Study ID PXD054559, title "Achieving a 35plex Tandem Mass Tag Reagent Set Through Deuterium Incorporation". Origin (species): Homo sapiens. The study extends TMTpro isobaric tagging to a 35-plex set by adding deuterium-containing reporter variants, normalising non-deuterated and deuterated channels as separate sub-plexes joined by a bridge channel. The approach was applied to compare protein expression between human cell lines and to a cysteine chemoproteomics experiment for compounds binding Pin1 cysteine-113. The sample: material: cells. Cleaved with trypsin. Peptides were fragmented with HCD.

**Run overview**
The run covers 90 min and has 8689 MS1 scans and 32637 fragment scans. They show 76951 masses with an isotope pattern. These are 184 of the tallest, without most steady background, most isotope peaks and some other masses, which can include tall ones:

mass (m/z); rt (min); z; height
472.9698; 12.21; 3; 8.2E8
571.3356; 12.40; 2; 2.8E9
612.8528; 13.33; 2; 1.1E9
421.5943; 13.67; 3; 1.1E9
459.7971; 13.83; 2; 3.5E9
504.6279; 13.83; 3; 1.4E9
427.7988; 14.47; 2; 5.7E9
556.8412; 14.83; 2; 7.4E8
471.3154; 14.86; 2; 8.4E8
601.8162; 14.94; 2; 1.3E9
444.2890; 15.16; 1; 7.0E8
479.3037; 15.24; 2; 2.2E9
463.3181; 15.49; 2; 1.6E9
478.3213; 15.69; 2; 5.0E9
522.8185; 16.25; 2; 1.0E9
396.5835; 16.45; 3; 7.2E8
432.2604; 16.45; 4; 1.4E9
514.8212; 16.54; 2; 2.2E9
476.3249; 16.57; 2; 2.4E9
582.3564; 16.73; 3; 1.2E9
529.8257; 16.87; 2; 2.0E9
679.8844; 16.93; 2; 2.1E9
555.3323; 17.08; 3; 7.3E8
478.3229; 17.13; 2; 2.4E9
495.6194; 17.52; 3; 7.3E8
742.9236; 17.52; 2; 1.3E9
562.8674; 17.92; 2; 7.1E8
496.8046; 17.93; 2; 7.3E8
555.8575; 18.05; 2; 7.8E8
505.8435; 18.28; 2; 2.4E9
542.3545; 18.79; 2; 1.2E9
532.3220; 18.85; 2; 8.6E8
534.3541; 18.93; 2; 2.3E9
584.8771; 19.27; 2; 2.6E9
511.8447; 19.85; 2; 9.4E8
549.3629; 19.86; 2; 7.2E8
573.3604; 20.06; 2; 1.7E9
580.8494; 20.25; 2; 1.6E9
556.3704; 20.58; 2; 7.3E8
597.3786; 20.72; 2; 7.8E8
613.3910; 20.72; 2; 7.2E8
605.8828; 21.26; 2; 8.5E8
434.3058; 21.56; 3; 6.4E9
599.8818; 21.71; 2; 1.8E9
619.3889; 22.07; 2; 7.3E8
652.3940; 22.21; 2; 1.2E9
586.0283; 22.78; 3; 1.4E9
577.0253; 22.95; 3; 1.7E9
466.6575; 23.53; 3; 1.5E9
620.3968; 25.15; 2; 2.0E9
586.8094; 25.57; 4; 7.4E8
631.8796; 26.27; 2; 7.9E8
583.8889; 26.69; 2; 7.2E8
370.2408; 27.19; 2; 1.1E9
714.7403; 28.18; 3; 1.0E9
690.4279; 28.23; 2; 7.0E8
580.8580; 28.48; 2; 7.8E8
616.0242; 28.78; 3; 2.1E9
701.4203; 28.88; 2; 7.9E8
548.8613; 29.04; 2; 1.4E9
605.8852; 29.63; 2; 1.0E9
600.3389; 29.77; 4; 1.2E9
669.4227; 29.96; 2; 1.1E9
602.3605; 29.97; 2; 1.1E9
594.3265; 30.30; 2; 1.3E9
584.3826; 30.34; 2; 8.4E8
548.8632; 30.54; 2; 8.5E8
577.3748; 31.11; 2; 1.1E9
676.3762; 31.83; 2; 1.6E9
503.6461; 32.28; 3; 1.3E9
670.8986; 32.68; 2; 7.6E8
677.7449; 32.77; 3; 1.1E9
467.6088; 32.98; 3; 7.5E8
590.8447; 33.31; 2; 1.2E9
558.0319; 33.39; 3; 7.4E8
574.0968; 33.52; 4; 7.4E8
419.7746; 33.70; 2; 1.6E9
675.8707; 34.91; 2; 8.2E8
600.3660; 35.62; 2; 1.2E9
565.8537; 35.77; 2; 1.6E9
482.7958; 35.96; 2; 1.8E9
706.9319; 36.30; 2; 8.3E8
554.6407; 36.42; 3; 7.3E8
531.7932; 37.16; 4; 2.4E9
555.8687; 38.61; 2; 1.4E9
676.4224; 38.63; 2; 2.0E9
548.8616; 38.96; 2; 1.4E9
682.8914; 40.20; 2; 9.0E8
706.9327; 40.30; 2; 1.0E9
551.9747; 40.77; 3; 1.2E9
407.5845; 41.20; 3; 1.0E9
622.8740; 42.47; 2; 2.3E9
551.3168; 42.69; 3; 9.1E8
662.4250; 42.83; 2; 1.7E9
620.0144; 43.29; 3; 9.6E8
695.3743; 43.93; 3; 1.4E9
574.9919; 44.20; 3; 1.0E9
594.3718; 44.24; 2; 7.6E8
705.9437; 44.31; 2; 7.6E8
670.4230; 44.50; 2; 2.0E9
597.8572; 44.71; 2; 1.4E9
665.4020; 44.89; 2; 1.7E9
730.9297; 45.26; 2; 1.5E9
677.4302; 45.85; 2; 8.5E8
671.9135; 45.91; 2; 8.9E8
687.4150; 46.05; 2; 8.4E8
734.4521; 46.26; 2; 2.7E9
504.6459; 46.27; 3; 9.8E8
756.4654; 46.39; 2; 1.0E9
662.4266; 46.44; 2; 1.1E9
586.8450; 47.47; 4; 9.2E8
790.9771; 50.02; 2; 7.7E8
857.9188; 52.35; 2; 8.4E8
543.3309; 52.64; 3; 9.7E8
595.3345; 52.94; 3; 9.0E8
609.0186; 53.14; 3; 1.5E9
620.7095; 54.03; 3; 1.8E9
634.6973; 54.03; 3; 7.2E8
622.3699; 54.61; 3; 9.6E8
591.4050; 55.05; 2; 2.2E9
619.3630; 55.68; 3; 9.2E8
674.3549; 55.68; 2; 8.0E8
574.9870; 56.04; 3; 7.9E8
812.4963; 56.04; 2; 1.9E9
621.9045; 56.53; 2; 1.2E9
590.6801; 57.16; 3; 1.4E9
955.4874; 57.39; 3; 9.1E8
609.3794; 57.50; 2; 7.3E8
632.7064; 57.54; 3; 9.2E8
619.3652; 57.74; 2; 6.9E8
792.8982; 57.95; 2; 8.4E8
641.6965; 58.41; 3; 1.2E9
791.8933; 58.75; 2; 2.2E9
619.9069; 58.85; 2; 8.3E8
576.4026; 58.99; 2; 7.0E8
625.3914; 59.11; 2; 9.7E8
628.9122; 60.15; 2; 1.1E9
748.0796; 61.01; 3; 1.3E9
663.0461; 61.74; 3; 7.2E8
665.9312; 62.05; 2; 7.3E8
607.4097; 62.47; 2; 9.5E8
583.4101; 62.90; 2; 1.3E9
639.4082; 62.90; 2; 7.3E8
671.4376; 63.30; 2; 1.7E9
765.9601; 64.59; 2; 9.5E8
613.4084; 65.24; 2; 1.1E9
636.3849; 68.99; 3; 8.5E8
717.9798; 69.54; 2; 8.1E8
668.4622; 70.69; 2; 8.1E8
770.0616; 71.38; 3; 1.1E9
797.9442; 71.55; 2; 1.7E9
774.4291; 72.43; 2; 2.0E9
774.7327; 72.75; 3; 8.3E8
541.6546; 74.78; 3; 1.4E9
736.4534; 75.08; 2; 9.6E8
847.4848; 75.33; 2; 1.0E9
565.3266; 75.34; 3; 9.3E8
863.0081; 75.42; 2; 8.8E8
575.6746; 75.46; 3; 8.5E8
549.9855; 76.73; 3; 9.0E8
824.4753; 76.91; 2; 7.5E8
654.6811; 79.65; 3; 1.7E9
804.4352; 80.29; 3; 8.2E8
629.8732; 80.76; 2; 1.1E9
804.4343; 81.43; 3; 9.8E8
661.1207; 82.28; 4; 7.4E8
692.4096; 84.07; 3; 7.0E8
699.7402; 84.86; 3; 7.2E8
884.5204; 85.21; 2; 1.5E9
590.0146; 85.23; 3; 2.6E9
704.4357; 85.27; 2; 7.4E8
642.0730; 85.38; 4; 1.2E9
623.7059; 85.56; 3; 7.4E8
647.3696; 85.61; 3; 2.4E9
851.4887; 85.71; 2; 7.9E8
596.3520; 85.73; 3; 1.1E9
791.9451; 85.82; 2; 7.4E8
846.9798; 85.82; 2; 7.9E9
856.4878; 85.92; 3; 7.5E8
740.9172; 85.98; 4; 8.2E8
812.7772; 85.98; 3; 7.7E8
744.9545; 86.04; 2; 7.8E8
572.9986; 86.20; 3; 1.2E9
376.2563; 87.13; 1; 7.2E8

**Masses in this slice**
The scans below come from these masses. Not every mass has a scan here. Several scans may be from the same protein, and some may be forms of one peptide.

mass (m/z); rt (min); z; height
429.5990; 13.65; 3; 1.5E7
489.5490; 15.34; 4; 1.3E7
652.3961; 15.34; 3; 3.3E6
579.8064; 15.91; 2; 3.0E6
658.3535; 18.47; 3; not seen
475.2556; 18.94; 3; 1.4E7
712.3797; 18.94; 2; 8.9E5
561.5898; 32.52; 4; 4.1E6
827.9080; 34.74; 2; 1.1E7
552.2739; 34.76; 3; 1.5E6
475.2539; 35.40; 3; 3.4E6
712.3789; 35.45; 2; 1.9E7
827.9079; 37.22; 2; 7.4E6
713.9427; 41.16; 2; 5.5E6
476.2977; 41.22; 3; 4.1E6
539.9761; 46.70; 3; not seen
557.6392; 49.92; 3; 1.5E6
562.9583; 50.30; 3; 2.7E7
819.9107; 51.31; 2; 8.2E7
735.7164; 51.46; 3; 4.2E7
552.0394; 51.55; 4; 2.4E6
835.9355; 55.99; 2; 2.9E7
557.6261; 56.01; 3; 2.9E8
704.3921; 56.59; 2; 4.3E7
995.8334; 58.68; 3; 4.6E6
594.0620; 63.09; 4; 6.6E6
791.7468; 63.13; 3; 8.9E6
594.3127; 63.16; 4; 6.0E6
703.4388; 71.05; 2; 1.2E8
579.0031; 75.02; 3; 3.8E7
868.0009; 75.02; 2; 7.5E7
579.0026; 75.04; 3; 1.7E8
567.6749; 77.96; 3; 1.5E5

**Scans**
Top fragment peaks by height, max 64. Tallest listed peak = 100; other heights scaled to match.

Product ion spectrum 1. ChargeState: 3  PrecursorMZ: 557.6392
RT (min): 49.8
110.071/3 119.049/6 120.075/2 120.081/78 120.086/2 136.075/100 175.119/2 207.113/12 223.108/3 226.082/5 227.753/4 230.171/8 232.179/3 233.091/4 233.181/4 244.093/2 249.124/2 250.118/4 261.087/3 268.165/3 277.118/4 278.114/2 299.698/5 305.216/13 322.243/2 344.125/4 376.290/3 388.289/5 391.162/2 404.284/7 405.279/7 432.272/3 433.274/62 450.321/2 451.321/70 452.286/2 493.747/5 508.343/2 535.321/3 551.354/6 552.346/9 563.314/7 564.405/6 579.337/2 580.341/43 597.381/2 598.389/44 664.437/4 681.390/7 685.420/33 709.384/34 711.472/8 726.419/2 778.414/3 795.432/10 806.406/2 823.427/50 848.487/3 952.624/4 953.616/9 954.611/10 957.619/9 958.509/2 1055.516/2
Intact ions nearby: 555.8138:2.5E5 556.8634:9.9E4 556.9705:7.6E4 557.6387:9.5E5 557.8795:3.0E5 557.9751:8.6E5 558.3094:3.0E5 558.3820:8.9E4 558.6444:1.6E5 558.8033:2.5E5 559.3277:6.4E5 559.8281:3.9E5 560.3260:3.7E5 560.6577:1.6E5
Top candidate: [TMTpro]-QFENYSFK[TMTpro]
P(correct): 99%
From: Insulin-like growth factor 2 mRNA-binding protein 2 (IGF2BP2, Q9Y6M1)
Annotation: {"Imm-F": 120.081, "Imm-Y": 136.075, "EN-18 internal": 226.082, "EN internal": 244.093, "FE-28 internal": 249.124, "NY-28 internal": 250.118, "FE internal": 277.118, "NY internal": 278.114, "y2^2": 299.698, "whole tag": 305.216, "FEN internal": 391.162, "a1": 405.279, "b1": 433.274, "y1": 451.321, "a2": 552.346, "b2-17": 563.314, "b2": 580.341, "y2": 598.389, "a3": 681.390, "y3": 685.420, "b3": 709.384, "a4": 795.432, "b4-17": 806.406, "b4": 823.427, "y4": 848.487, "b6-18": 1055.516}

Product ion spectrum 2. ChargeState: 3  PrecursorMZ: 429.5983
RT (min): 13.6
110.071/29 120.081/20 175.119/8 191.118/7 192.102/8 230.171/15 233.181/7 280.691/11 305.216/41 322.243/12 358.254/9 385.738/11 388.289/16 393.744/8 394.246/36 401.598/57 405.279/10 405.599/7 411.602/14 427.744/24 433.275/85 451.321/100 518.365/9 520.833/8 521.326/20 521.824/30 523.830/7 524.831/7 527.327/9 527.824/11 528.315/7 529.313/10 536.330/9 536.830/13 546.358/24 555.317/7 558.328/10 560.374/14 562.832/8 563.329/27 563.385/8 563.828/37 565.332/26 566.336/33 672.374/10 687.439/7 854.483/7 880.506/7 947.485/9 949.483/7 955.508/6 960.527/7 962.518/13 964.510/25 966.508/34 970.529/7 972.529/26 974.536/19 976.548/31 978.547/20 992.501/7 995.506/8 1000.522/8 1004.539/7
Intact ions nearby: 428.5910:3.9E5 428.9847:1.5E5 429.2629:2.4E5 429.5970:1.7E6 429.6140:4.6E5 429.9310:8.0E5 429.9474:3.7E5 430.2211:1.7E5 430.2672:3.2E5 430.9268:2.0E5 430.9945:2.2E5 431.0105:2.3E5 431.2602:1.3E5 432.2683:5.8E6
Top candidate: none found

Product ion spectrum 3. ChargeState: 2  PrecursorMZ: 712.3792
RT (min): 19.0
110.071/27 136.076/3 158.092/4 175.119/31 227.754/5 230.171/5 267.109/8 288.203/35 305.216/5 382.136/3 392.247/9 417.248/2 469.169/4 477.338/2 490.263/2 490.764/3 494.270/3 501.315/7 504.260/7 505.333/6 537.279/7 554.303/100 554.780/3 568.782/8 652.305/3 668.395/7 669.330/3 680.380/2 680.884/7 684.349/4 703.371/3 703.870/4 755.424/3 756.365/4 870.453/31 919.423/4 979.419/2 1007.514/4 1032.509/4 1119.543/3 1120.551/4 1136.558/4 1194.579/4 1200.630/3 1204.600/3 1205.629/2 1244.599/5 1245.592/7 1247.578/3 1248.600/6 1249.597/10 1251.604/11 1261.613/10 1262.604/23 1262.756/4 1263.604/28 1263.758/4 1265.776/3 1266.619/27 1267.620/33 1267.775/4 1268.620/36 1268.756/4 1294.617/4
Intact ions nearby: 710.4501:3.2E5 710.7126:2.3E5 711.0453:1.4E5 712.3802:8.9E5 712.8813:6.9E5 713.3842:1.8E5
Top candidate: [TMTpro]-SLYSDHELR
P(correct): 99%
From: Large ribosomal subunit protein mL46 (MRPL46, Q9H2W6)
Annotation: {"Imm-H": 110.071, "Imm-Y": 136.076, "y1-17": 158.092, "y1": 175.119, "HE internal": 267.109, "y2": 288.203, "whole tag": 305.216, "DHE internal": 382.136, "b1": 392.247, "y3": 417.248, "SDHE internal": 469.169, "a2": 477.338, "b6^2": 504.260, "b2": 505.333, "y4-17": 537.279, "y4": 554.303, "b7^2": 568.782, "y5-17": 652.305, "b3": 668.395, "y5": 669.330, "prec-18^2": 703.371, "prec-17^2": 703.870, "b4": 755.424, "y6": 756.365, "b5": 870.453, "y7": 919.423, "b6": 1007.514, "y8": 1032.509, "b7": 1136.558}

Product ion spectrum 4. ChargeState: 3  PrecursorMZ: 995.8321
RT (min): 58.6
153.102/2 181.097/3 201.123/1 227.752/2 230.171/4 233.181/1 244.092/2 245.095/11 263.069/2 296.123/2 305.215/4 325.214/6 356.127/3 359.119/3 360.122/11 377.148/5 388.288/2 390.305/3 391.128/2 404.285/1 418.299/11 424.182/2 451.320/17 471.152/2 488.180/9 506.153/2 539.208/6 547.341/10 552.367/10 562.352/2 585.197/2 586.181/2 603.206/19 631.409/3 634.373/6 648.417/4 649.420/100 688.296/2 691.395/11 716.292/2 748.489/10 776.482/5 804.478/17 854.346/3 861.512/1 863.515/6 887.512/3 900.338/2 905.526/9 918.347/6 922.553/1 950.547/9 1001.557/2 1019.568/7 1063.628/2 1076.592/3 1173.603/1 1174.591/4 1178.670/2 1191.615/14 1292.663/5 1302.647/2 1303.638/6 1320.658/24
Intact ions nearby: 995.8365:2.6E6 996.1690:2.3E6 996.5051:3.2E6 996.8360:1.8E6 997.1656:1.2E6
Top candidate: [TMTpro]-LESGLTNGDEPM[Oxidation]DQDLSDVPTK[TMTpro]
P(correct): 99%
From: Cleavage and polyadenylation specificity factor subunit 2 (CPSF2, Q9P2I0)
Annotation: {"LS internal": 201.123, "DQ internal": 244.092, "PM[Oxidation] internal": 245.095, "M[Oxidation]D internal": 263.069, "whole tag": 305.215, "y3^2": 325.214, "DQD internal": 359.119, "PM[Oxidation]D internal": 360.122, "a1": 390.305, "M[Oxidation]DQ internal": 391.128, "b1": 418.299, "y1": 451.320, "PM[Oxidation]DQ internal": 488.180, "M[Oxidation]DQD internal": 506.153, "b2": 547.341, "y2": 552.367, "PM[Oxidation]DQD internal": 603.206, "y3-18": 631.409, "b3": 634.373, "y3": 649.420, "b4": 691.395, "PM[Oxidation]DQDL internal": 716.292, "y4": 748.489, "a5": 776.482, "b5": 804.478, "y5": 863.515, "b6-18": 887.512, "b6": 905.526, "y6": 950.547, "b7-18": 1001.557, "b7": 1019.568, "y7": 1063.628, "b8": 1076.592, "b9-18": 1173.603, "b9-17": 1174.591, "b9": 1191.615, "a10": 1292.663, "b10-18": 1302.647, "b10-17": 1303.638, "b10": 1320.658}

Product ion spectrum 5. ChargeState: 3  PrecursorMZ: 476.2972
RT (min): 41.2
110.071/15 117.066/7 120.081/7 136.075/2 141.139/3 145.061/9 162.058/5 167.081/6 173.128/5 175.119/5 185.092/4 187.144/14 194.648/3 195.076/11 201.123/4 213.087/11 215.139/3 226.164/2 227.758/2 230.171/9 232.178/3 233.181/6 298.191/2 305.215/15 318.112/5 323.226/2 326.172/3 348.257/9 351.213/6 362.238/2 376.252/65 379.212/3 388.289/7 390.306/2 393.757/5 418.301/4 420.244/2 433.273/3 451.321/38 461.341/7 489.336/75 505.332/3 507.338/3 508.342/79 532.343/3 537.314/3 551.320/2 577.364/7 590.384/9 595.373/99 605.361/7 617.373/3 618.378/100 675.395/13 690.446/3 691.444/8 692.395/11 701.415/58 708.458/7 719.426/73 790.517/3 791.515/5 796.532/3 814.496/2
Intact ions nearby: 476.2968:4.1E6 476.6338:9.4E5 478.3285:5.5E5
Top candidate: [TMTpro]-AIETLSGK[TMTpro]
P(correct): 99%
From: Insulin-like growth factor 2 mRNA-binding protein 2 (IGF2BP2, Q9Y6M1)
Annotation: {"SG-28 internal": 117.066, "SG internal": 145.061, "LS-28 internal": 173.128, "TL-28 internal": 187.144, "LS internal": 201.123, "TL internal": 215.139, "y1^2": 226.164, "y3^2": 298.191, "whole tag": 305.215, "a1": 348.257, "b1": 376.252, "y1": 451.321, "a2": 461.341, "b2": 489.336, "y2": 508.342, "y3-18": 577.364, "a3": 590.384, "y3": 595.373, "b3": 618.378, "y4-18": 690.446, "b4-18": 701.415, "y4": 708.458, "b4": 719.426, "b5-18": 814.496}

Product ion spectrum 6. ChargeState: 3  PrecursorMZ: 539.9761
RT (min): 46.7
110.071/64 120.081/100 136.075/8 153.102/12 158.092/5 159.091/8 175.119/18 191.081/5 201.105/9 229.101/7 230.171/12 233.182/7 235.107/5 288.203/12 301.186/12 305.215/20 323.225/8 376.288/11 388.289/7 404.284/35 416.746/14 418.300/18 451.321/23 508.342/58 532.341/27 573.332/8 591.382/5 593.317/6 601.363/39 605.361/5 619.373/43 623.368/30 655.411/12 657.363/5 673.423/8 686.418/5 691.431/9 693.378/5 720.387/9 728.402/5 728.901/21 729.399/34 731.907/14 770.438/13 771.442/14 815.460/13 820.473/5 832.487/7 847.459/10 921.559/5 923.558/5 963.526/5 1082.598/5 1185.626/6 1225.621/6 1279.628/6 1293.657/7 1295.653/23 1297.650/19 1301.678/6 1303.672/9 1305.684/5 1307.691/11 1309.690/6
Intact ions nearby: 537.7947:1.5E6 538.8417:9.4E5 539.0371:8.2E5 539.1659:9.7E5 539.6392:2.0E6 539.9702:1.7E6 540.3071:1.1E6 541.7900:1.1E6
Top candidate: [TMTpro]-RELEMFGK[TMTpro]
P(correct): 90%
From: Inactive tyrosine-protein kinase 7 (PTK7, Q13308)
Annotation: {"Imm-F": 120.081, "whole tag": 305.215, "b4^2": 416.746, "y1": 451.321, "y2": 508.342, "b2-17": 573.332, "y3": 655.411, "b3-17": 686.418, "b4-17": 815.460, "b4": 832.487, "b5": 963.526}

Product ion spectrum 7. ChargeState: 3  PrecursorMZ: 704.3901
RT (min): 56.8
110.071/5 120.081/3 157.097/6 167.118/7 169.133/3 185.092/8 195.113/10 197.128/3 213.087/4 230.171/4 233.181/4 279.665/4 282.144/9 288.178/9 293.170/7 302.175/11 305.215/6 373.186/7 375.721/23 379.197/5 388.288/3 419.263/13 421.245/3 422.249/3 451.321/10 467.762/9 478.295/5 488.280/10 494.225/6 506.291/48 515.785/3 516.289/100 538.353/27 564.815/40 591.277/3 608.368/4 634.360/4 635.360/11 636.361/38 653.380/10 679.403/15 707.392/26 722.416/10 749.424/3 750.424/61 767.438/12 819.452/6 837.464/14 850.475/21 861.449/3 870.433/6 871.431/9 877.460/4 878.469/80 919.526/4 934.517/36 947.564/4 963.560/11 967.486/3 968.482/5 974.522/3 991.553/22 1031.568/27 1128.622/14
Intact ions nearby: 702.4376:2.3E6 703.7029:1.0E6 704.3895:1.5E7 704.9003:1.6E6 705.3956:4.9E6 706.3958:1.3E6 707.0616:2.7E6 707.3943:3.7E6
Top candidate: no reliable match

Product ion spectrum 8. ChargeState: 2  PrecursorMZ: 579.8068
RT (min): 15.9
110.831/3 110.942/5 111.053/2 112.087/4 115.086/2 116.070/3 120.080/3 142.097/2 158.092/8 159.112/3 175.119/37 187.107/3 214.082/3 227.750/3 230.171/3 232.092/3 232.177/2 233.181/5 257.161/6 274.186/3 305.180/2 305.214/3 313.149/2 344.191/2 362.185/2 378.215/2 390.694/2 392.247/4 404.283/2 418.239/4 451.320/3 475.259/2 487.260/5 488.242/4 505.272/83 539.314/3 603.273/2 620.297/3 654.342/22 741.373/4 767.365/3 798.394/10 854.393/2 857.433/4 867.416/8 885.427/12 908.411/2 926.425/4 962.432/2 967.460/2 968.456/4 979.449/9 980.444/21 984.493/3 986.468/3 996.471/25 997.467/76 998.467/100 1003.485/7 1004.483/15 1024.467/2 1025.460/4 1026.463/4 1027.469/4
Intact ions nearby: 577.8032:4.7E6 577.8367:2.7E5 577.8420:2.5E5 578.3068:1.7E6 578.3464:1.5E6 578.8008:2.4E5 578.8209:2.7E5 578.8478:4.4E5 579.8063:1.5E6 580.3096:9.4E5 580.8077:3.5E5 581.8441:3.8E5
Top candidate: [TMTpro]-SFDSGSVR
P(correct): 99%
From: Interferon regulatory factor 6 (IRF6, O14896)
Annotation: {"Imm-R-17": 112.087, "Imm-F": 120.080, "y1-17": 158.092, "y1": 175.119, "SGS-18 internal": 214.082, "SGS internal": 232.092, "y2-17": 257.161, "y2": 274.186, "whole tag": 305.214, "y3-17": 344.191, "b1": 392.247, "y4": 418.239, "y5-18": 487.260, "y5-17": 488.242, "y5": 505.272, "b2": 539.314, "y6-17": 603.273, "y6": 620.297, "b3": 654.342, "b4": 741.373, "y7": 767.365, "b5": 798.394, "a6": 857.433, "b6-18": 867.416, "b6": 885.427, "b7": 984.493}

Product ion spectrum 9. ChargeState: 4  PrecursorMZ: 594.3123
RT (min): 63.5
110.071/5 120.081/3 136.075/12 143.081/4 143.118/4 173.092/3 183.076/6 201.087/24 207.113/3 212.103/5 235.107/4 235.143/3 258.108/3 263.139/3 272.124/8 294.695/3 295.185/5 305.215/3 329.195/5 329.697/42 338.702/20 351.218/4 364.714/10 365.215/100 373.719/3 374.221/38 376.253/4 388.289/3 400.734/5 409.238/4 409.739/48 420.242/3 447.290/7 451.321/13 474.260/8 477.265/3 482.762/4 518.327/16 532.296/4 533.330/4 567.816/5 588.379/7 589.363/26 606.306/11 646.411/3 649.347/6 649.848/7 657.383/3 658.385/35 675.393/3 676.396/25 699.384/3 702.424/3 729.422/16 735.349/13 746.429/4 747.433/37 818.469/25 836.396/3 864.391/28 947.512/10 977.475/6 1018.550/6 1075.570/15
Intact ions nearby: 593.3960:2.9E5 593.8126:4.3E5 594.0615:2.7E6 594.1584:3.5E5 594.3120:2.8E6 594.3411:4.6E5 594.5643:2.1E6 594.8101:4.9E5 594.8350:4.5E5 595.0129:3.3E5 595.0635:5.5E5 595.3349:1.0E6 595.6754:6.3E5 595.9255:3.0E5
Top candidate: [TMTpro]-DGEEEIVYAVDFNHK[TMTpro] at M+1
P(correct): 99%
From: Cleavage and polyadenylation specificity factor subunit 2 (CPSF2, Q9P2I0)
Annotation: {"Imm-H": 110.071, "Imm-F": 120.081, "Imm-Y": 136.075, "y2^2": 294.695, "whole tag": 305.215, "b1": 420.242, "y1": 451.321, "b2": 477.265, "y5^2": 482.762, "y6^2": 532.296, "y7^2": 567.816, "y2": 588.379, "b3": 606.306, "y8^2": 649.347, "y8^2 iso1": 649.848, "y3": 702.424, "b4": 735.349, "a5": 836.396, "b5": 864.391, "b6": 977.475}

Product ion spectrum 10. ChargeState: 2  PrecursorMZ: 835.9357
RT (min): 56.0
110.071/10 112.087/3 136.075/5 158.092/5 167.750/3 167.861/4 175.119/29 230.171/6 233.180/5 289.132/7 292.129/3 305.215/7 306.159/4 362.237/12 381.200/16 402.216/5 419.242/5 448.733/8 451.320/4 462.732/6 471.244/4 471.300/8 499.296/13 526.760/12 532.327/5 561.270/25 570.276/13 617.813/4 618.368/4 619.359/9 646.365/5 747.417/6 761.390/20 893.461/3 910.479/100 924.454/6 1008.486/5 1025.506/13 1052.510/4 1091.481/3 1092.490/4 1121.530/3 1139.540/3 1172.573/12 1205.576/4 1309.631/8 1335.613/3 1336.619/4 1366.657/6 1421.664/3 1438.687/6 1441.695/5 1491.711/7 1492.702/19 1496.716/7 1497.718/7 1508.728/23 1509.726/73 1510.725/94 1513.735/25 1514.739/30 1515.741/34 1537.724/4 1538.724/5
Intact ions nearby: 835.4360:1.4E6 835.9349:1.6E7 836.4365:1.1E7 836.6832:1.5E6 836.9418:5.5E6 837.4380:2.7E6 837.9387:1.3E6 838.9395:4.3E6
Top candidate: [TMTpro]-GHFDYQSLLMR
P(correct): 99%
From: Ubiquitin-conjugating enzyme E2 Z (UBE2Z, Q9H832)
Annotation: {"Imm-H": 110.071, "Imm-R-17": 112.087, "Imm-Y": 136.075, "y1-17": 158.092, "y1": 175.119, "y2-17": 289.132, "YQ internal": 292.129, "whole tag": 305.215, "y2": 306.159, "b1": 362.237, "y3-17": 402.216, "y3": 419.242, "b5^2": 462.732, "a2": 471.300, "b2": 499.296, "b6^2": 526.760, "y4": 532.327, "b7-18^2": 561.270, "b7^2": 570.276, "b8-18^2": 617.813, "a3": 618.368, "y5": 619.359, "b3": 646.365, "y6": 747.417, "b4": 761.390, "y7-17": 893.461, "y7": 910.479, "b5": 924.454, "y8-17": 1008.486, "y8": 1025.506, "b6": 1052.510, "b7-18": 1121.530, "b7": 1139.540, "y9": 1172.573, "y10": 1309.631}

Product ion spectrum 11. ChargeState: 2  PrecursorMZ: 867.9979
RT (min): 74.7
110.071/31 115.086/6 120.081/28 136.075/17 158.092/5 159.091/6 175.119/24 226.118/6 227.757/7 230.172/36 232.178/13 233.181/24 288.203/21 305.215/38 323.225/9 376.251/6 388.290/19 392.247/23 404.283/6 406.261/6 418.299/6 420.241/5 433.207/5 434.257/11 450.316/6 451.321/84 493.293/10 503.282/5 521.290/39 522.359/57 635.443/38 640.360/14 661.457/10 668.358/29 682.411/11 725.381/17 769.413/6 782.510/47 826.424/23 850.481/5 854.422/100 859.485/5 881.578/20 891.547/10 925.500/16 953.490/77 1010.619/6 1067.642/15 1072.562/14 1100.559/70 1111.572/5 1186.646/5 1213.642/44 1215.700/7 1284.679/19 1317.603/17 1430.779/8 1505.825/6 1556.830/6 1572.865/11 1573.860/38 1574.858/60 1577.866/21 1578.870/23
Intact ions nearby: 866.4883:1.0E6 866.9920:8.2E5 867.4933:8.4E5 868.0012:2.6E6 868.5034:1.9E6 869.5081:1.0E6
Top candidate: [TMTpro]-SEFGEVFLAK[TMTpro]
P(correct): 99%
From: Inactive tyrosine-protein kinase 7 (PTK7, Q13308)
Annotation: {"Imm-F": 120.081, "whole tag": 305.215, "b1": 392.247, "FGEV internal": 433.207, "y1": 451.321, "a2": 493.293, "b2-18": 503.282, "b2": 521.290, "y2": 522.359, "y3": 635.443, "a3": 640.360, "b3": 668.358, "b4": 725.381, "y4": 782.510, "a5": 826.424, "b5": 854.422, "prec-17^2": 859.485, "y5": 881.578, "a6": 925.500, "b6": 953.490, "y6": 1010.619, "y7": 1067.642, "a7": 1072.562, "b7": 1100.559, "b8": 1213.642, "b9": 1284.679}

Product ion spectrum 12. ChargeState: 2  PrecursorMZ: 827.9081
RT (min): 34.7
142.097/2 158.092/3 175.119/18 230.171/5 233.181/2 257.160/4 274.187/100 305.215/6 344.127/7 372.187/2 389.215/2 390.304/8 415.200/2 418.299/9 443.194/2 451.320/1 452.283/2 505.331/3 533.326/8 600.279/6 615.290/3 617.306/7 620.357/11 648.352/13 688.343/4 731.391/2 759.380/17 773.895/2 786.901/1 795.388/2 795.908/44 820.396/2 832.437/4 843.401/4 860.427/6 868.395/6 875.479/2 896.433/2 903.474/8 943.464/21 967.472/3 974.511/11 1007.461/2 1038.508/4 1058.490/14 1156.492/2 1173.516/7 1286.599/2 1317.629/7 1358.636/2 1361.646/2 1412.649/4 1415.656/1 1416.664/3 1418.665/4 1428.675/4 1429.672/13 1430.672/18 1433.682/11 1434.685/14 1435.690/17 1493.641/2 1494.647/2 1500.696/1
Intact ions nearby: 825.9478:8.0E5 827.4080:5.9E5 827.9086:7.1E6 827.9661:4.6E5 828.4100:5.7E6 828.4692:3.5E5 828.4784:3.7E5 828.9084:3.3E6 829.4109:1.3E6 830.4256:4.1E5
Top candidate: [TMTpro]-IDDM[Oxidation]TAAPMDVR
P(correct): 99%
From: Replication protein A 32 kDa subunit (RPA2, P15927)
Annotation: {"y1-17": 158.092, "y1": 175.119, "y2-17": 257.160, "y2": 274.187, "whole tag": 305.215, "PMD internal": 344.127, "y3-17": 372.187, "y3": 389.215, "a1": 390.304, "b1": 418.299, "PMDV internal": 443.194, "a2": 505.331, "b2": 533.326, "y5-17": 600.279, "y5": 617.306, "a3": 620.357, "b3": 648.352, "y6": 688.343, "b4-64": 731.391, "y7": 759.380, "b4": 795.388, "prec-64^2": 795.908, "b5-64": 832.437, "y8-17": 843.401, "y8": 860.427, "b5": 896.433, "b6-64": 903.474, "y9-64": 943.464, "b6": 967.472, "b7-64": 974.511, "y9": 1007.461, "b7": 1038.508, "y10-64": 1058.490, "y11-64": 1173.516, "b10-64": 1317.629}

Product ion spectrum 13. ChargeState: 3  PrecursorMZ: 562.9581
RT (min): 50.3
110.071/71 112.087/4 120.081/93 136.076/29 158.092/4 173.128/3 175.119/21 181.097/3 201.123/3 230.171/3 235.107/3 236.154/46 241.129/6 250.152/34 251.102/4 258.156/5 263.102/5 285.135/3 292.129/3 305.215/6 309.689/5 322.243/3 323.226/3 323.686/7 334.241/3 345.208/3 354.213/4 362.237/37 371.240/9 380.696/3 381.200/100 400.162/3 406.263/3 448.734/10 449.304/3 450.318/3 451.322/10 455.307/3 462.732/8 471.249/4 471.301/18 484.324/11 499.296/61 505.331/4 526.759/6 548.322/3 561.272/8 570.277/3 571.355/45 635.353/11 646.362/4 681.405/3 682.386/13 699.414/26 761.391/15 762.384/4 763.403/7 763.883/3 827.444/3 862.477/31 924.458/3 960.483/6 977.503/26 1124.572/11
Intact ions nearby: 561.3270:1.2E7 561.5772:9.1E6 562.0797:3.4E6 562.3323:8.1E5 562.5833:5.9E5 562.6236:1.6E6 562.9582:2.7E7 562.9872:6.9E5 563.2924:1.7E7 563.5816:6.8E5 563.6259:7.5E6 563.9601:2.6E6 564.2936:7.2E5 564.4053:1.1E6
Against scan 10, this peptide measures about 16.00 Da heavier. Recurring here: that scan's b2, b3, b4, b5, b5^2, b6^2, b7^2 and y1. Moved by the same mass: that scan's y4 to 548.322, y5 to 635.353.
Top candidate: [TMTpro]-GHFDYQSLLM[Oxidation]R
P(correct): 99%
From: Ubiquitin-conjugating enzyme E2 Z (UBE2Z, Q9H832)
Annotation: {"Imm-H": 110.071, "Imm-R-17": 112.087, "Imm-F": 120.081, "Imm-Y": 136.076, "y1-17": 158.092, "SL-28 internal": 173.128, "y1": 175.119, "SL internal": 201.123, "FD-28 internal": 235.107, "b2^2": 250.152, "y2-64": 258.156, "FD internal": 263.102, "HF internal": 285.135, "YQ internal": 292.129, "whole tag": 305.215, "b3^2": 323.686, "a1": 334.241, "b1": 362.237, "y3-64": 371.240, "b4^2": 381.200, "HFD internal": 400.162, "b5^2": 462.732, "a2": 471.301, "y4-64": 484.324, "b2": 499.296, "b6^2": 526.759, "y4": 548.322, "b7-18^2": 561.272, "b7^2": 570.277, "y5-64": 571.355, "y5": 635.353, "b3": 646.362, "y6-64": 699.414, "b4": 761.391, "y7-64": 862.477, "b5": 924.458, "y8-64": 977.503, "y9-64": 1124.572}

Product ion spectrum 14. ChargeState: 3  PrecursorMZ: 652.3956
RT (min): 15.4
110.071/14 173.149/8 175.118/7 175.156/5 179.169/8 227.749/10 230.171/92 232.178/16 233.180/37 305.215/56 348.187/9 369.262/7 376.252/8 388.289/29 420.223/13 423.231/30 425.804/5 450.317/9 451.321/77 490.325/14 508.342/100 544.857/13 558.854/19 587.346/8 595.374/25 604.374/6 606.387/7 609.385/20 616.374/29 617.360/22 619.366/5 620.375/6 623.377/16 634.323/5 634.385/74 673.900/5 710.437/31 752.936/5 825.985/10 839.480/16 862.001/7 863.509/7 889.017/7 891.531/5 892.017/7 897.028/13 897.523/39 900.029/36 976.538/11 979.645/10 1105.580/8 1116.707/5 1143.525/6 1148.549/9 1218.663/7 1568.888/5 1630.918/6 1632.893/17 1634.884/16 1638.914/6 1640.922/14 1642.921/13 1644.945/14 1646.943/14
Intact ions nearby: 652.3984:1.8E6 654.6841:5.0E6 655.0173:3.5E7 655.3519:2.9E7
Top candidate: [TMTpro]-K[TMTpro]IEHETGTK[TMTpro]
P(correct): 98%
From: Insulin-like growth factor 2 mRNA-binding protein 2 (IGF2BP2, Q9Y6M1)
Annotation: {"Imm-H": 110.071, "whole tag": 305.215, "b1^2": 369.262, "b2^2": 425.804, "y1": 451.321, "b3^2": 490.325, "b4^2": 558.854, "y3": 609.385, "b5^2": 623.377, "b6^2": 673.900, "y4": 710.437, "b8^2": 752.936, "y5": 839.480, "y6": 976.538, "b3": 979.645, "y7": 1105.580, "b4": 1116.707, "y8": 1218.663}

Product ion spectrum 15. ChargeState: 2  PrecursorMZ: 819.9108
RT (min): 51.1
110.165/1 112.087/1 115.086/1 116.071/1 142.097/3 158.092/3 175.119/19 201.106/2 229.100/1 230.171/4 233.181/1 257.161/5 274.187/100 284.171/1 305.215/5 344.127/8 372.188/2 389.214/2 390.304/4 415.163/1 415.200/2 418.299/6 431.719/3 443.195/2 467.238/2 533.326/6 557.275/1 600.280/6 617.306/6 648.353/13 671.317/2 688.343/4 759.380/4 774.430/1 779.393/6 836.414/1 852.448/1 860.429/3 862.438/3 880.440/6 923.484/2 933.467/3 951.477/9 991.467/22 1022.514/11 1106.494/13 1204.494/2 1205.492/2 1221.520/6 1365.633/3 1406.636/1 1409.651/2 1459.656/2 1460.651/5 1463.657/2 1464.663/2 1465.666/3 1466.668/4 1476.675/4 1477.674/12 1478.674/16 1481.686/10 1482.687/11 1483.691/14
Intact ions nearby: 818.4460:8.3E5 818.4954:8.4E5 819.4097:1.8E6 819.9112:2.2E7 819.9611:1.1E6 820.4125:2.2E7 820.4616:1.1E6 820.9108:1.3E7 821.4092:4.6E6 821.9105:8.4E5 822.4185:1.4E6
Relative to scan 12, the neutral mass is about 15.99 Da lighter. Recurring here: that scan's b3, y1, y2, y3, y5, y6, y7 and y8. Moved by the same mass: that scan's b4 to 779.393, b5 to 880.440, b6 to 951.477, b7 to 1022.514, y9 to 991.467.
Top candidate: [TMTpro]-IDDMTAAPMDVR
P(correct): 99%
From: Replication protein A 32 kDa subunit (RPA2, P15927)
Annotation: {"Imm-R-17": 112.087, "y1-17": 158.092, "y1": 175.119, "PM-28 internal": 201.106, "PM internal": 229.100, "y2-17": 257.161, "y2": 274.187, "whole tag": 305.215, "PMD internal": 344.127, "y3-17": 372.188, "y3": 389.214, "a1": 390.304, "APMD internal": 415.163, "b1": 418.299, "PMDV internal": 443.195, "b2": 533.326, "y5-17": 600.280, "y5": 617.306, "b3": 648.353, "y6-17": 671.317, "y6": 688.343, "y7": 759.380, "b4": 779.393, "a5": 852.448, "y8": 860.429, "b5": 880.440, "a6": 923.484, "b6-18": 933.467, "b6": 951.477, "y9": 991.467, "b7": 1022.514, "y10": 1106.494, "y11-17": 1204.494, "y11-17 iso1": 1205.492, "y11": 1221.520, "b10": 1365.633}

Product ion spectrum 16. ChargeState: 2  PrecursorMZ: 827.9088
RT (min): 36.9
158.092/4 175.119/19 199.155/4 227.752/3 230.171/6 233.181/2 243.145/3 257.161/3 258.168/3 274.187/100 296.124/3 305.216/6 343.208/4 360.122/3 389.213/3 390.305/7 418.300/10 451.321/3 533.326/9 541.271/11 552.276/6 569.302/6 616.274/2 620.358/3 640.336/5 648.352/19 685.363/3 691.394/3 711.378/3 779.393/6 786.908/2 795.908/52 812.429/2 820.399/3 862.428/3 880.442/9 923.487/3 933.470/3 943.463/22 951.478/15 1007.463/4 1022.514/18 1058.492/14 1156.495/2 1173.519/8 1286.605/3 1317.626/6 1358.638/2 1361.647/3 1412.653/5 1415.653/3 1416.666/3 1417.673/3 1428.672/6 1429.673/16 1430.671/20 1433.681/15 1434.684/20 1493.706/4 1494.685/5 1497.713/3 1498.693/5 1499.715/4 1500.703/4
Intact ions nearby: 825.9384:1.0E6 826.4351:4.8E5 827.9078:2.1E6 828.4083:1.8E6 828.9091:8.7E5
Same precursor as scan 12, but 2 min later. A modification may sit on another residue here, which would move the fragments between the two sites. The peaks in common include that scan's b1, b2, b3, y1, y2, y3 and y9.
Top candidate: [TMTpro]-IDDMTAAPM[Oxidation]DVR
P(correct): 99%
From: Replication protein A 32 kDa subunit (RPA2, P15927)
Annotation: {"y1-17": 158.092, "y1": 175.119, "y2-17": 257.161, "y2": 274.187, "whole tag": 305.216, "PM[Oxidation]D internal": 360.122, "y3": 389.213, "a1": 390.305, "b1": 418.300, "b2": 533.326, "y5-64": 569.302, "y5-17": 616.274, "a3": 620.358, "b3": 648.352, "y7-64": 711.378, "b4": 779.393, "prec-64^2": 795.908, "y8-64": 812.429, "b5-18": 862.428, "b5": 880.442, "a6": 923.487, "b6-18": 933.470, "y9-64": 943.463, "b6": 951.478, "y9": 1007.463, "b7": 1022.514, "y10-64": 1058.492, "y11-64": 1173.519, "b10-64": 1317.626}

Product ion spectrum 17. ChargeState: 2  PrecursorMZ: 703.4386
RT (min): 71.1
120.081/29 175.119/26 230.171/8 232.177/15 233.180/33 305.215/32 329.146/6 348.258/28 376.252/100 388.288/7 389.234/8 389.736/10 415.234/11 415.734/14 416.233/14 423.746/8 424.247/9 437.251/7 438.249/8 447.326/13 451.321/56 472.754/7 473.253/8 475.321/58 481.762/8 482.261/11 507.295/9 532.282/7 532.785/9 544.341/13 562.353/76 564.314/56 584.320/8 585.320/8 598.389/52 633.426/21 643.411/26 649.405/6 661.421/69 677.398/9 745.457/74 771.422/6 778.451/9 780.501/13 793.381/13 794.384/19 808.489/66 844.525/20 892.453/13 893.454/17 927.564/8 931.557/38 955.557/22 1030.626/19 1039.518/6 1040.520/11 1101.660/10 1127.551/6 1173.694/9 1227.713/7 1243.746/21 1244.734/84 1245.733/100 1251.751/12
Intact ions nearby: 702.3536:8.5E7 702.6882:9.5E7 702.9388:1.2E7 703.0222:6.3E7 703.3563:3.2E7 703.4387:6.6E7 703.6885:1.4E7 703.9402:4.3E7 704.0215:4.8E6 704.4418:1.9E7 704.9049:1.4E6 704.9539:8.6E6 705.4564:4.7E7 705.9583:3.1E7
Top candidate: [TMTpro]-AVSVFFK[TMTpro]
P(correct): 99%
From: Monocarboxylate transporter 4 (SLC16A3, O15427)
Annotation: {"Imm-F": 120.081, "whole tag": 305.215, "a1": 348.258, "b1": 376.252, "a2": 447.326, "y1": 451.321, "b2": 475.321, "b3-18": 544.341, "b3": 562.353, "y2": 598.389, "a4": 633.426, "b4-18": 643.411, "b4": 661.421, "y3": 745.457, "b5": 808.489, "y4": 844.525, "a6": 927.564, "y5": 931.557, "b6": 955.557, "y6": 1030.626}

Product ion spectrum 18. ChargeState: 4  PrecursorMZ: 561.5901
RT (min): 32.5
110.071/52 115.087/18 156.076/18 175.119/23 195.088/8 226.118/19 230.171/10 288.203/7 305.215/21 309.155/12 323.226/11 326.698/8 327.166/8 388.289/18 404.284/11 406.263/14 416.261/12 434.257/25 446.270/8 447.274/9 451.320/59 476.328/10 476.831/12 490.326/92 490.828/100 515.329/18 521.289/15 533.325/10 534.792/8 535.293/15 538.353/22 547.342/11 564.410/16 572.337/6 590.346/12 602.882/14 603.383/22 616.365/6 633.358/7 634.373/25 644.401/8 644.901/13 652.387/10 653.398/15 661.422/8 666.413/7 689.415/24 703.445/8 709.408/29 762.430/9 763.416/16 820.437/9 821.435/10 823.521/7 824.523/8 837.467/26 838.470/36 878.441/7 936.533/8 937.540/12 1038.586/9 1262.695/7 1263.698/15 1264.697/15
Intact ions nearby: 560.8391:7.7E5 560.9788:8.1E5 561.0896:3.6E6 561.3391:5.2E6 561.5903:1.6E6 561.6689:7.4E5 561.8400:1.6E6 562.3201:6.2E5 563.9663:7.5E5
Top candidate: [TMTpro]-ELK[TMTpro]PQTVQGHVQLR at M+2
P(correct): 99%
From: Tetratricopeptide repeat protein 21B (TTC21B, Q7Z4L5)
Annotation: {"Imm-H": 110.071, "y1": 175.119, "y2": 288.203, "whole tag": 305.215, "PQT-18 internal": 309.155, "y5^2": 326.698, "PQT internal": 327.166, "a1": 406.263, "y3": 416.261, "b1": 434.257, "b3^2": 490.326, "b3^2 iso1": 490.828, "y4": 515.329, "b2": 547.342, "b5^2": 602.882, "b5^2 iso1": 603.383, "b6-18^2": 644.401, "b6-18^2 iso1": 644.901, "y5": 652.387, "b6^2": 653.398, "y6": 709.408, "y7-17": 820.437, "y7-17 iso1": 821.435, "y7": 837.467, "y7 iso1": 838.470, "y8": 936.533, "y8 iso1": 937.540, "y11": 1262.695, "y11 iso1": 1263.698, "y11 iso2": 1264.697}

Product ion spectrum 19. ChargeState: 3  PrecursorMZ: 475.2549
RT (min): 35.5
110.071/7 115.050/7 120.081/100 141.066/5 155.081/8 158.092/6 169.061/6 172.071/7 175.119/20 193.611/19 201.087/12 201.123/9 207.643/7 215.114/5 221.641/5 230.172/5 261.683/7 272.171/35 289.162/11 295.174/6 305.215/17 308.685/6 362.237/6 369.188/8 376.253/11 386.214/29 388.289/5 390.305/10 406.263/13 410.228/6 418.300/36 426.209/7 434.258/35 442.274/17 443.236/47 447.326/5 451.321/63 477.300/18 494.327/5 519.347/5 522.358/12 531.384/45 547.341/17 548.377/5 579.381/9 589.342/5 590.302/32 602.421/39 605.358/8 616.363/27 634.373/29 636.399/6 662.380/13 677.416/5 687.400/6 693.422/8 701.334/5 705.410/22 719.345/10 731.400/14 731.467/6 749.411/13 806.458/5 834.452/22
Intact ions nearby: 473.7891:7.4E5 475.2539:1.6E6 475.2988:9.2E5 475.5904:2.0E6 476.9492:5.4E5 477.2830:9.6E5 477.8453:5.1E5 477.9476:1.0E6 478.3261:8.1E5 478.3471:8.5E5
Top candidate: [TMTpro]-ELSAEFGPGGR
P(correct): 99%
From: Alpha-ketoglutarate-dependent dioxygenase alkB homolog 4 (ALKBH4, Q9NXW9)
Annotation: {"GG internal": 115.050, "Imm-F": 120.081, "GP internal": 155.081, "y1-17": 158.092, "y1": 175.119, "y4^2": 193.611, "AE internal": 201.087, "LS internal": 201.123, "y2-17": 215.114, "y3": 289.162, "whole tag": 305.215, "y4-17": 369.188, "y4": 386.214, "a1": 406.263, "y5-17": 426.209, "b1": 434.258, "y5": 443.236, "a2": 519.347, "b2": 547.341, "y6": 590.302, "b3-18": 616.363, "b3": 634.373, "a4": 677.416, "b4-18": 687.400, "y7-18": 701.334, "b4": 705.410, "y7": 719.345, "a5": 806.458, "b5": 834.452}

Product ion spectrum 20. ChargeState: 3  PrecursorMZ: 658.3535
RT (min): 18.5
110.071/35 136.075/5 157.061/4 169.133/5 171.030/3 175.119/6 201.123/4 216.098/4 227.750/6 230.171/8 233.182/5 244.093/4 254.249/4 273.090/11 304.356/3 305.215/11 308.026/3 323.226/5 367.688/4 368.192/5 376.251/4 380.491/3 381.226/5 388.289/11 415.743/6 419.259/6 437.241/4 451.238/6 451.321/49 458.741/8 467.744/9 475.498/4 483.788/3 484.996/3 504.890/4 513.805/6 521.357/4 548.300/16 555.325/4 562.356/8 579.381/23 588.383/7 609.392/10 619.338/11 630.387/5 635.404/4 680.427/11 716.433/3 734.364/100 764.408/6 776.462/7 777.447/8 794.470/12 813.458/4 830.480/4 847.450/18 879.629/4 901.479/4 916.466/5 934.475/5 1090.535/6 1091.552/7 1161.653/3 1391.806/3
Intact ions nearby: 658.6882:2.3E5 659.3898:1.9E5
Top candidate: [TMTpro]-NEADISSSANTQK[TMTpro]
P(correct): 99%
From: PHD finger protein 20-like protein 1 (PHF20L1, A8MW92)
Annotation: {"IS internal": 201.123, "NT internal": 216.098, "whole tag": 305.215, "b1": 419.259, "y1": 451.321, "b2": 548.300, "y2-17": 562.356, "y2": 579.381, "b3": 619.338, "y3": 680.427, "b4": 734.364, "y4-18": 776.462, "y4-17": 777.447, "y4": 794.470, "b5": 847.450, "b6-18": 916.466, "b6": 934.475, "b8-18": 1090.535}

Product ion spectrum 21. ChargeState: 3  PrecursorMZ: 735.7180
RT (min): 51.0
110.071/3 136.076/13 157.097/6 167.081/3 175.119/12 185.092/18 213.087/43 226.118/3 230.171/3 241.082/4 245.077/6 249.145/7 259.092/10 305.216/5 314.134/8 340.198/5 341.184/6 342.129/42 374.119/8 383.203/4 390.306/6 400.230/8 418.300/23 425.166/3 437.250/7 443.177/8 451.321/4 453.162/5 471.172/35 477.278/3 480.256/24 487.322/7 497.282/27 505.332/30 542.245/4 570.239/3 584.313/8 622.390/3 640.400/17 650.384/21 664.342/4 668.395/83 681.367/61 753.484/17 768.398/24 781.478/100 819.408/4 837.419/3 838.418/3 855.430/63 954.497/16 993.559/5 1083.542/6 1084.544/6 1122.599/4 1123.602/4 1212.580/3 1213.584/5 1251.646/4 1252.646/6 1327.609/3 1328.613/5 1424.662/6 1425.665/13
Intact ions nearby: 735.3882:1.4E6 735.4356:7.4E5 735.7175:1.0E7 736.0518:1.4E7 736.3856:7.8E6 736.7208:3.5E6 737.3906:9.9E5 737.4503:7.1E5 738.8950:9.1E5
Top candidate: [TMTpro]-ISYIPDEEVSSPSPPQR
P(correct): 99%
From: Insulin-like growth factor 2 mRNA-binding protein 2 (IGF2BP2, Q9Y6M1)
Annotation: {"Imm-Y": 136.076, "SP-28 internal": 157.097, "SP-18 internal": 167.081, "y1": 175.119, "SP internal": 185.092, "PD internal": 213.087, "PQ internal": 226.118, "EE-18 internal": 241.082, "DE internal": 245.077, "y4^2": 249.145, "EE internal": 259.092, "whole tag": 305.216, "y6^2": 341.184, "PDE internal": 342.129, "DEE internal": 374.119, "y3-17": 383.203, "a1": 390.306, "y3": 400.230, "b1": 418.300, "PDEE internal": 471.172, "y4-17": 480.256, "b2-18": 487.322, "y4": 497.282, "b2": 505.332, "PDEEV internal": 570.239, "y5": 584.313, "a3": 640.400, "b3-18": 650.384, "y6-17": 664.342, "b3": 668.395, "y6": 681.367, "a4": 753.484, "y7": 768.398, "b4": 781.478, "y8-18": 837.419, "y8": 855.430, "y9": 954.497, "b6": 993.559, "y10": 1083.542, "y10 iso1": 1084.544, "b7": 1122.599, "b7 iso1": 1123.602, "y11": 1212.580, "y11 iso1": 1213.584, "b8": 1251.646, "b8 iso1": 1252.646, "y12": 1327.609, "y13": 1424.662}

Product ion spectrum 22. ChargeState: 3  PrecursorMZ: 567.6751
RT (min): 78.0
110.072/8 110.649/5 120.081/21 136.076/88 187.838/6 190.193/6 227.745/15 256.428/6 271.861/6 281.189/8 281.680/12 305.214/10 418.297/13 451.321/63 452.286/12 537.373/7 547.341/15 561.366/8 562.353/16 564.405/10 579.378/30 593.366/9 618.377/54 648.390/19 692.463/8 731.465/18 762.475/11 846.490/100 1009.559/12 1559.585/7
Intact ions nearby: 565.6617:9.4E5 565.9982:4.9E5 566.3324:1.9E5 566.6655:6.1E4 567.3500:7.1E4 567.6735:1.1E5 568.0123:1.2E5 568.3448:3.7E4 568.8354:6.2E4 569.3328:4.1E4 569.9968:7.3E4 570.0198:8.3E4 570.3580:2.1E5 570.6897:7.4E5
Top candidate: [TMTpro]-LEALDYLQK[TMTpro]
P(correct): 99%
From: PHD finger protein 20-like protein 1 (PHF20L1, A8MW92)
Annotation: {"Imm-Y": 136.076, "y2-17^2": 281.680, "whole tag": 305.214, "b1": 418.297, "y1": 451.321, "b2": 547.341, "y2-18": 561.366, "y2-17": 562.353, "y2": 579.378, "b3": 618.377, "y3": 692.463, "b4": 731.465, "b5": 846.490, "b6": 1009.559}

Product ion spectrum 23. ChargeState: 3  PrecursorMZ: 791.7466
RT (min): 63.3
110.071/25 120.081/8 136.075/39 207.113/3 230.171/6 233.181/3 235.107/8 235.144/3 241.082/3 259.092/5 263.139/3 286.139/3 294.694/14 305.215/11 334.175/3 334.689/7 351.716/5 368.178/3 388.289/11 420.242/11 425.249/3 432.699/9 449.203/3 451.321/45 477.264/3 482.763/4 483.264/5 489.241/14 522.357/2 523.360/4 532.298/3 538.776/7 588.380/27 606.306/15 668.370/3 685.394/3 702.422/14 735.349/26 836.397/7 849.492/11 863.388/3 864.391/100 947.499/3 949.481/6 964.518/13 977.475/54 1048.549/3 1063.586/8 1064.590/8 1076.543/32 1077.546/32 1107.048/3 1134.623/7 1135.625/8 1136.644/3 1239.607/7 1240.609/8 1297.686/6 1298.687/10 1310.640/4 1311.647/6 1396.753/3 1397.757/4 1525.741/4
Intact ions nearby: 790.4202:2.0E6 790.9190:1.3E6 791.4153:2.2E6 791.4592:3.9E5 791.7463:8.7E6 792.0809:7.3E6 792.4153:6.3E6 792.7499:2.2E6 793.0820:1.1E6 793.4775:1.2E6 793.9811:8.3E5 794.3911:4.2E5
Top candidate: [TMTpro]-DGEEEIVYAVDFNHK[TMTpro]
P(correct): 99%
From: Cleavage and polyadenylation specificity factor subunit 2 (CPSF2, Q9P2I0)
Annotation: {"Imm-H": 110.071, "Imm-F": 120.081, "Imm-Y": 136.075, "YA-28 internal": 207.113, "YA internal": 235.107, "VY-28 internal": 235.144, "EE-18 internal": 241.082, "EE internal": 259.092, "VY internal": 263.139, "AVD internal": 286.139, "y2^2": 294.694, "whole tag": 305.215, "VYA internal": 334.175, "y3^2": 351.716, "b1": 420.242, "y4^2": 425.249, "YAVD internal": 449.203, "y1": 451.321, "b2": 477.264, "y5^2": 482.763, "y5^2 iso1": 483.264, "y6^2": 532.298, "y2": 588.380, "b3": 606.306, "y3-17": 685.394, "y3": 702.422, "b4": 735.349, "a5": 836.397, "y4": 849.492, "b5": 864.391, "y5-17": 947.499, "a6": 949.481, "y5": 964.518, "b6": 977.475, "a7": 1048.549, "y6": 1063.586, "y6 iso1": 1064.590, "b7": 1076.543, "b7 iso1": 1077.546, "y7": 1134.623, "y7 iso1": 1135.625, "b8": 1239.607, "b8 iso1": 1240.609, "y8": 1297.686, "y8 iso1": 1298.687, "b9": 1310.640, "b9 iso1": 1311.647, "y9": 1396.753, "y9 iso1": 1397.757}

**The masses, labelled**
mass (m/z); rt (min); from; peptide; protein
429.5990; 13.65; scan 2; unlabelled; -
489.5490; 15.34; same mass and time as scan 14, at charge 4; [TMTpro]-K[TMTpro]IEHETGTK[TMTpro]; IGF2BP2
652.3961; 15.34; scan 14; [TMTpro]-K[TMTpro]IEHETGTK[TMTpro]; IGF2BP2
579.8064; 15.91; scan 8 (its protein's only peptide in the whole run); [TMTpro]-SFDSGSVR; IRF6 (rests on one peptide)
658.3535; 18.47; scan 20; [TMTpro]-NEADISSSANTQK[TMTpro]; PHF20L1
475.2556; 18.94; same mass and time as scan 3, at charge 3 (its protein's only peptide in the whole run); [TMTpro]-SLYSDHELR; MRPL46 (rests on one peptide)
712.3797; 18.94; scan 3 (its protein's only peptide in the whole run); [TMTpro]-SLYSDHELR; MRPL46 (rests on one peptide)
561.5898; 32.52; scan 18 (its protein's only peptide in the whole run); [TMTpro]-ELK[TMTpro]PQTVQGHVQLR at M+2; TTC21B (rests on one peptide)
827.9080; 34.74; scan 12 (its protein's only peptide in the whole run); [TMTpro]-IDDM[Oxidation]TAAPMDVR; RPA2 (rests on one peptide)
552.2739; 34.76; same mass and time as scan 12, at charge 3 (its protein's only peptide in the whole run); [TMTpro]-IDDM[Oxidation]TAAPMDVR; RPA2 (rests on one peptide)
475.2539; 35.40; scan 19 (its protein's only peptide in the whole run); [TMTpro]-ELSAEFGPGGR; ALKBH4 (rests on one peptide)
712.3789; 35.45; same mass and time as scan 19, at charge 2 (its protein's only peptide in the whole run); [TMTpro]-ELSAEFGPGGR; ALKBH4 (rests on one peptide)
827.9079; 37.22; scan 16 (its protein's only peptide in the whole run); [TMTpro]-IDDMTAAPM[Oxidation]DVR; RPA2 (rests on one peptide)
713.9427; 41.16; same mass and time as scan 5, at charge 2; [TMTpro]-AIETLSGK[TMTpro]; IGF2BP2
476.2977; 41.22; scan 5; [TMTpro]-AIETLSGK[TMTpro]; IGF2BP2
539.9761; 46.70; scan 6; [TMTpro]-RELEMFGK[TMTpro]; PTK7
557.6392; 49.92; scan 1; [TMTpro]-QFENYSFK[TMTpro]; IGF2BP2
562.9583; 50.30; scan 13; [TMTpro]-GHFDYQSLLM[Oxidation]R; UBE2Z
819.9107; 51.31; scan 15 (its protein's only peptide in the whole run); [TMTpro]-IDDMTAAPMDVR; RPA2 (rests on one peptide)
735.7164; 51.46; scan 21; [TMTpro]-ISYIPDEEVSSPSPPQR; IGF2BP2
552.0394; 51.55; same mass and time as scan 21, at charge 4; [TMTpro]-ISYIPDEEVSSPSPPQR; IGF2BP2
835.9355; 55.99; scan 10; [TMTpro]-GHFDYQSLLMR; UBE2Z
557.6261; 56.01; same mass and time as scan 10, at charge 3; [TMTpro]-GHFDYQSLLMR; UBE2Z
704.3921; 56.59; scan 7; unlabelled; -
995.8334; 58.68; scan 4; [TMTpro]-LESGLTNGDEPM[Oxidation]DQDLSDVPTK[TMTpro]; CPSF2
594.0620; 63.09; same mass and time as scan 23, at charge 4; [TMTpro]-DGEEEIVYAVDFNHK[TMTpro]; CPSF2
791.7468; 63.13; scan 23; [TMTpro]-DGEEEIVYAVDFNHK[TMTpro]; CPSF2
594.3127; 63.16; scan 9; [TMTpro]-DGEEEIVYAVDFNHK[TMTpro] at M+1; CPSF2
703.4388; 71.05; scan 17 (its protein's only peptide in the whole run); [TMTpro]-AVSVFFK[TMTpro]; SLC16A3 (rests on one peptide)
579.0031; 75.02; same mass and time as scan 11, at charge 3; [TMTpro]-SEFGEVFLAK[TMTpro]; PTK7
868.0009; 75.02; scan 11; [TMTpro]-SEFGEVFLAK[TMTpro]; PTK7
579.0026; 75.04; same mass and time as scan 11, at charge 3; [TMTpro]-SEFGEVFLAK[TMTpro]; PTK7
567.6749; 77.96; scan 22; [TMTpro]-LEALDYLQK[TMTpro]; PHF20L1

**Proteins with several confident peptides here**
- Scans 1, 5, 14 and 21: 4 peptides of Insulin-like growth factor 2 mRNA-binding protein 2 (IGF2BP2, Q9Y6M1). These scans cover residues 54-61, 144-168 and 299-307 of its 599 residues.
- Scans 4, 9 and 23: 2 peptides of Cleavage and polyadenylation specificity factor subunit 2 (CPSF2, Q9P2I0). These scans cover residues 165-179 and 500-521 of its 782 residues.
- Scans 6 and 11: 2 peptides of Inactive tyrosine-protein kinase 7 (PTK7, Q13308). These scans cover residues 805-814 and 845-852 of its 1070 residues.
- Scans 20 and 22: 2 peptides of PHD finger protein 20-like protein 1 (PHF20L1, A8MW92). These scans cover residues 19-27 and 322-334 of its 1017 residues.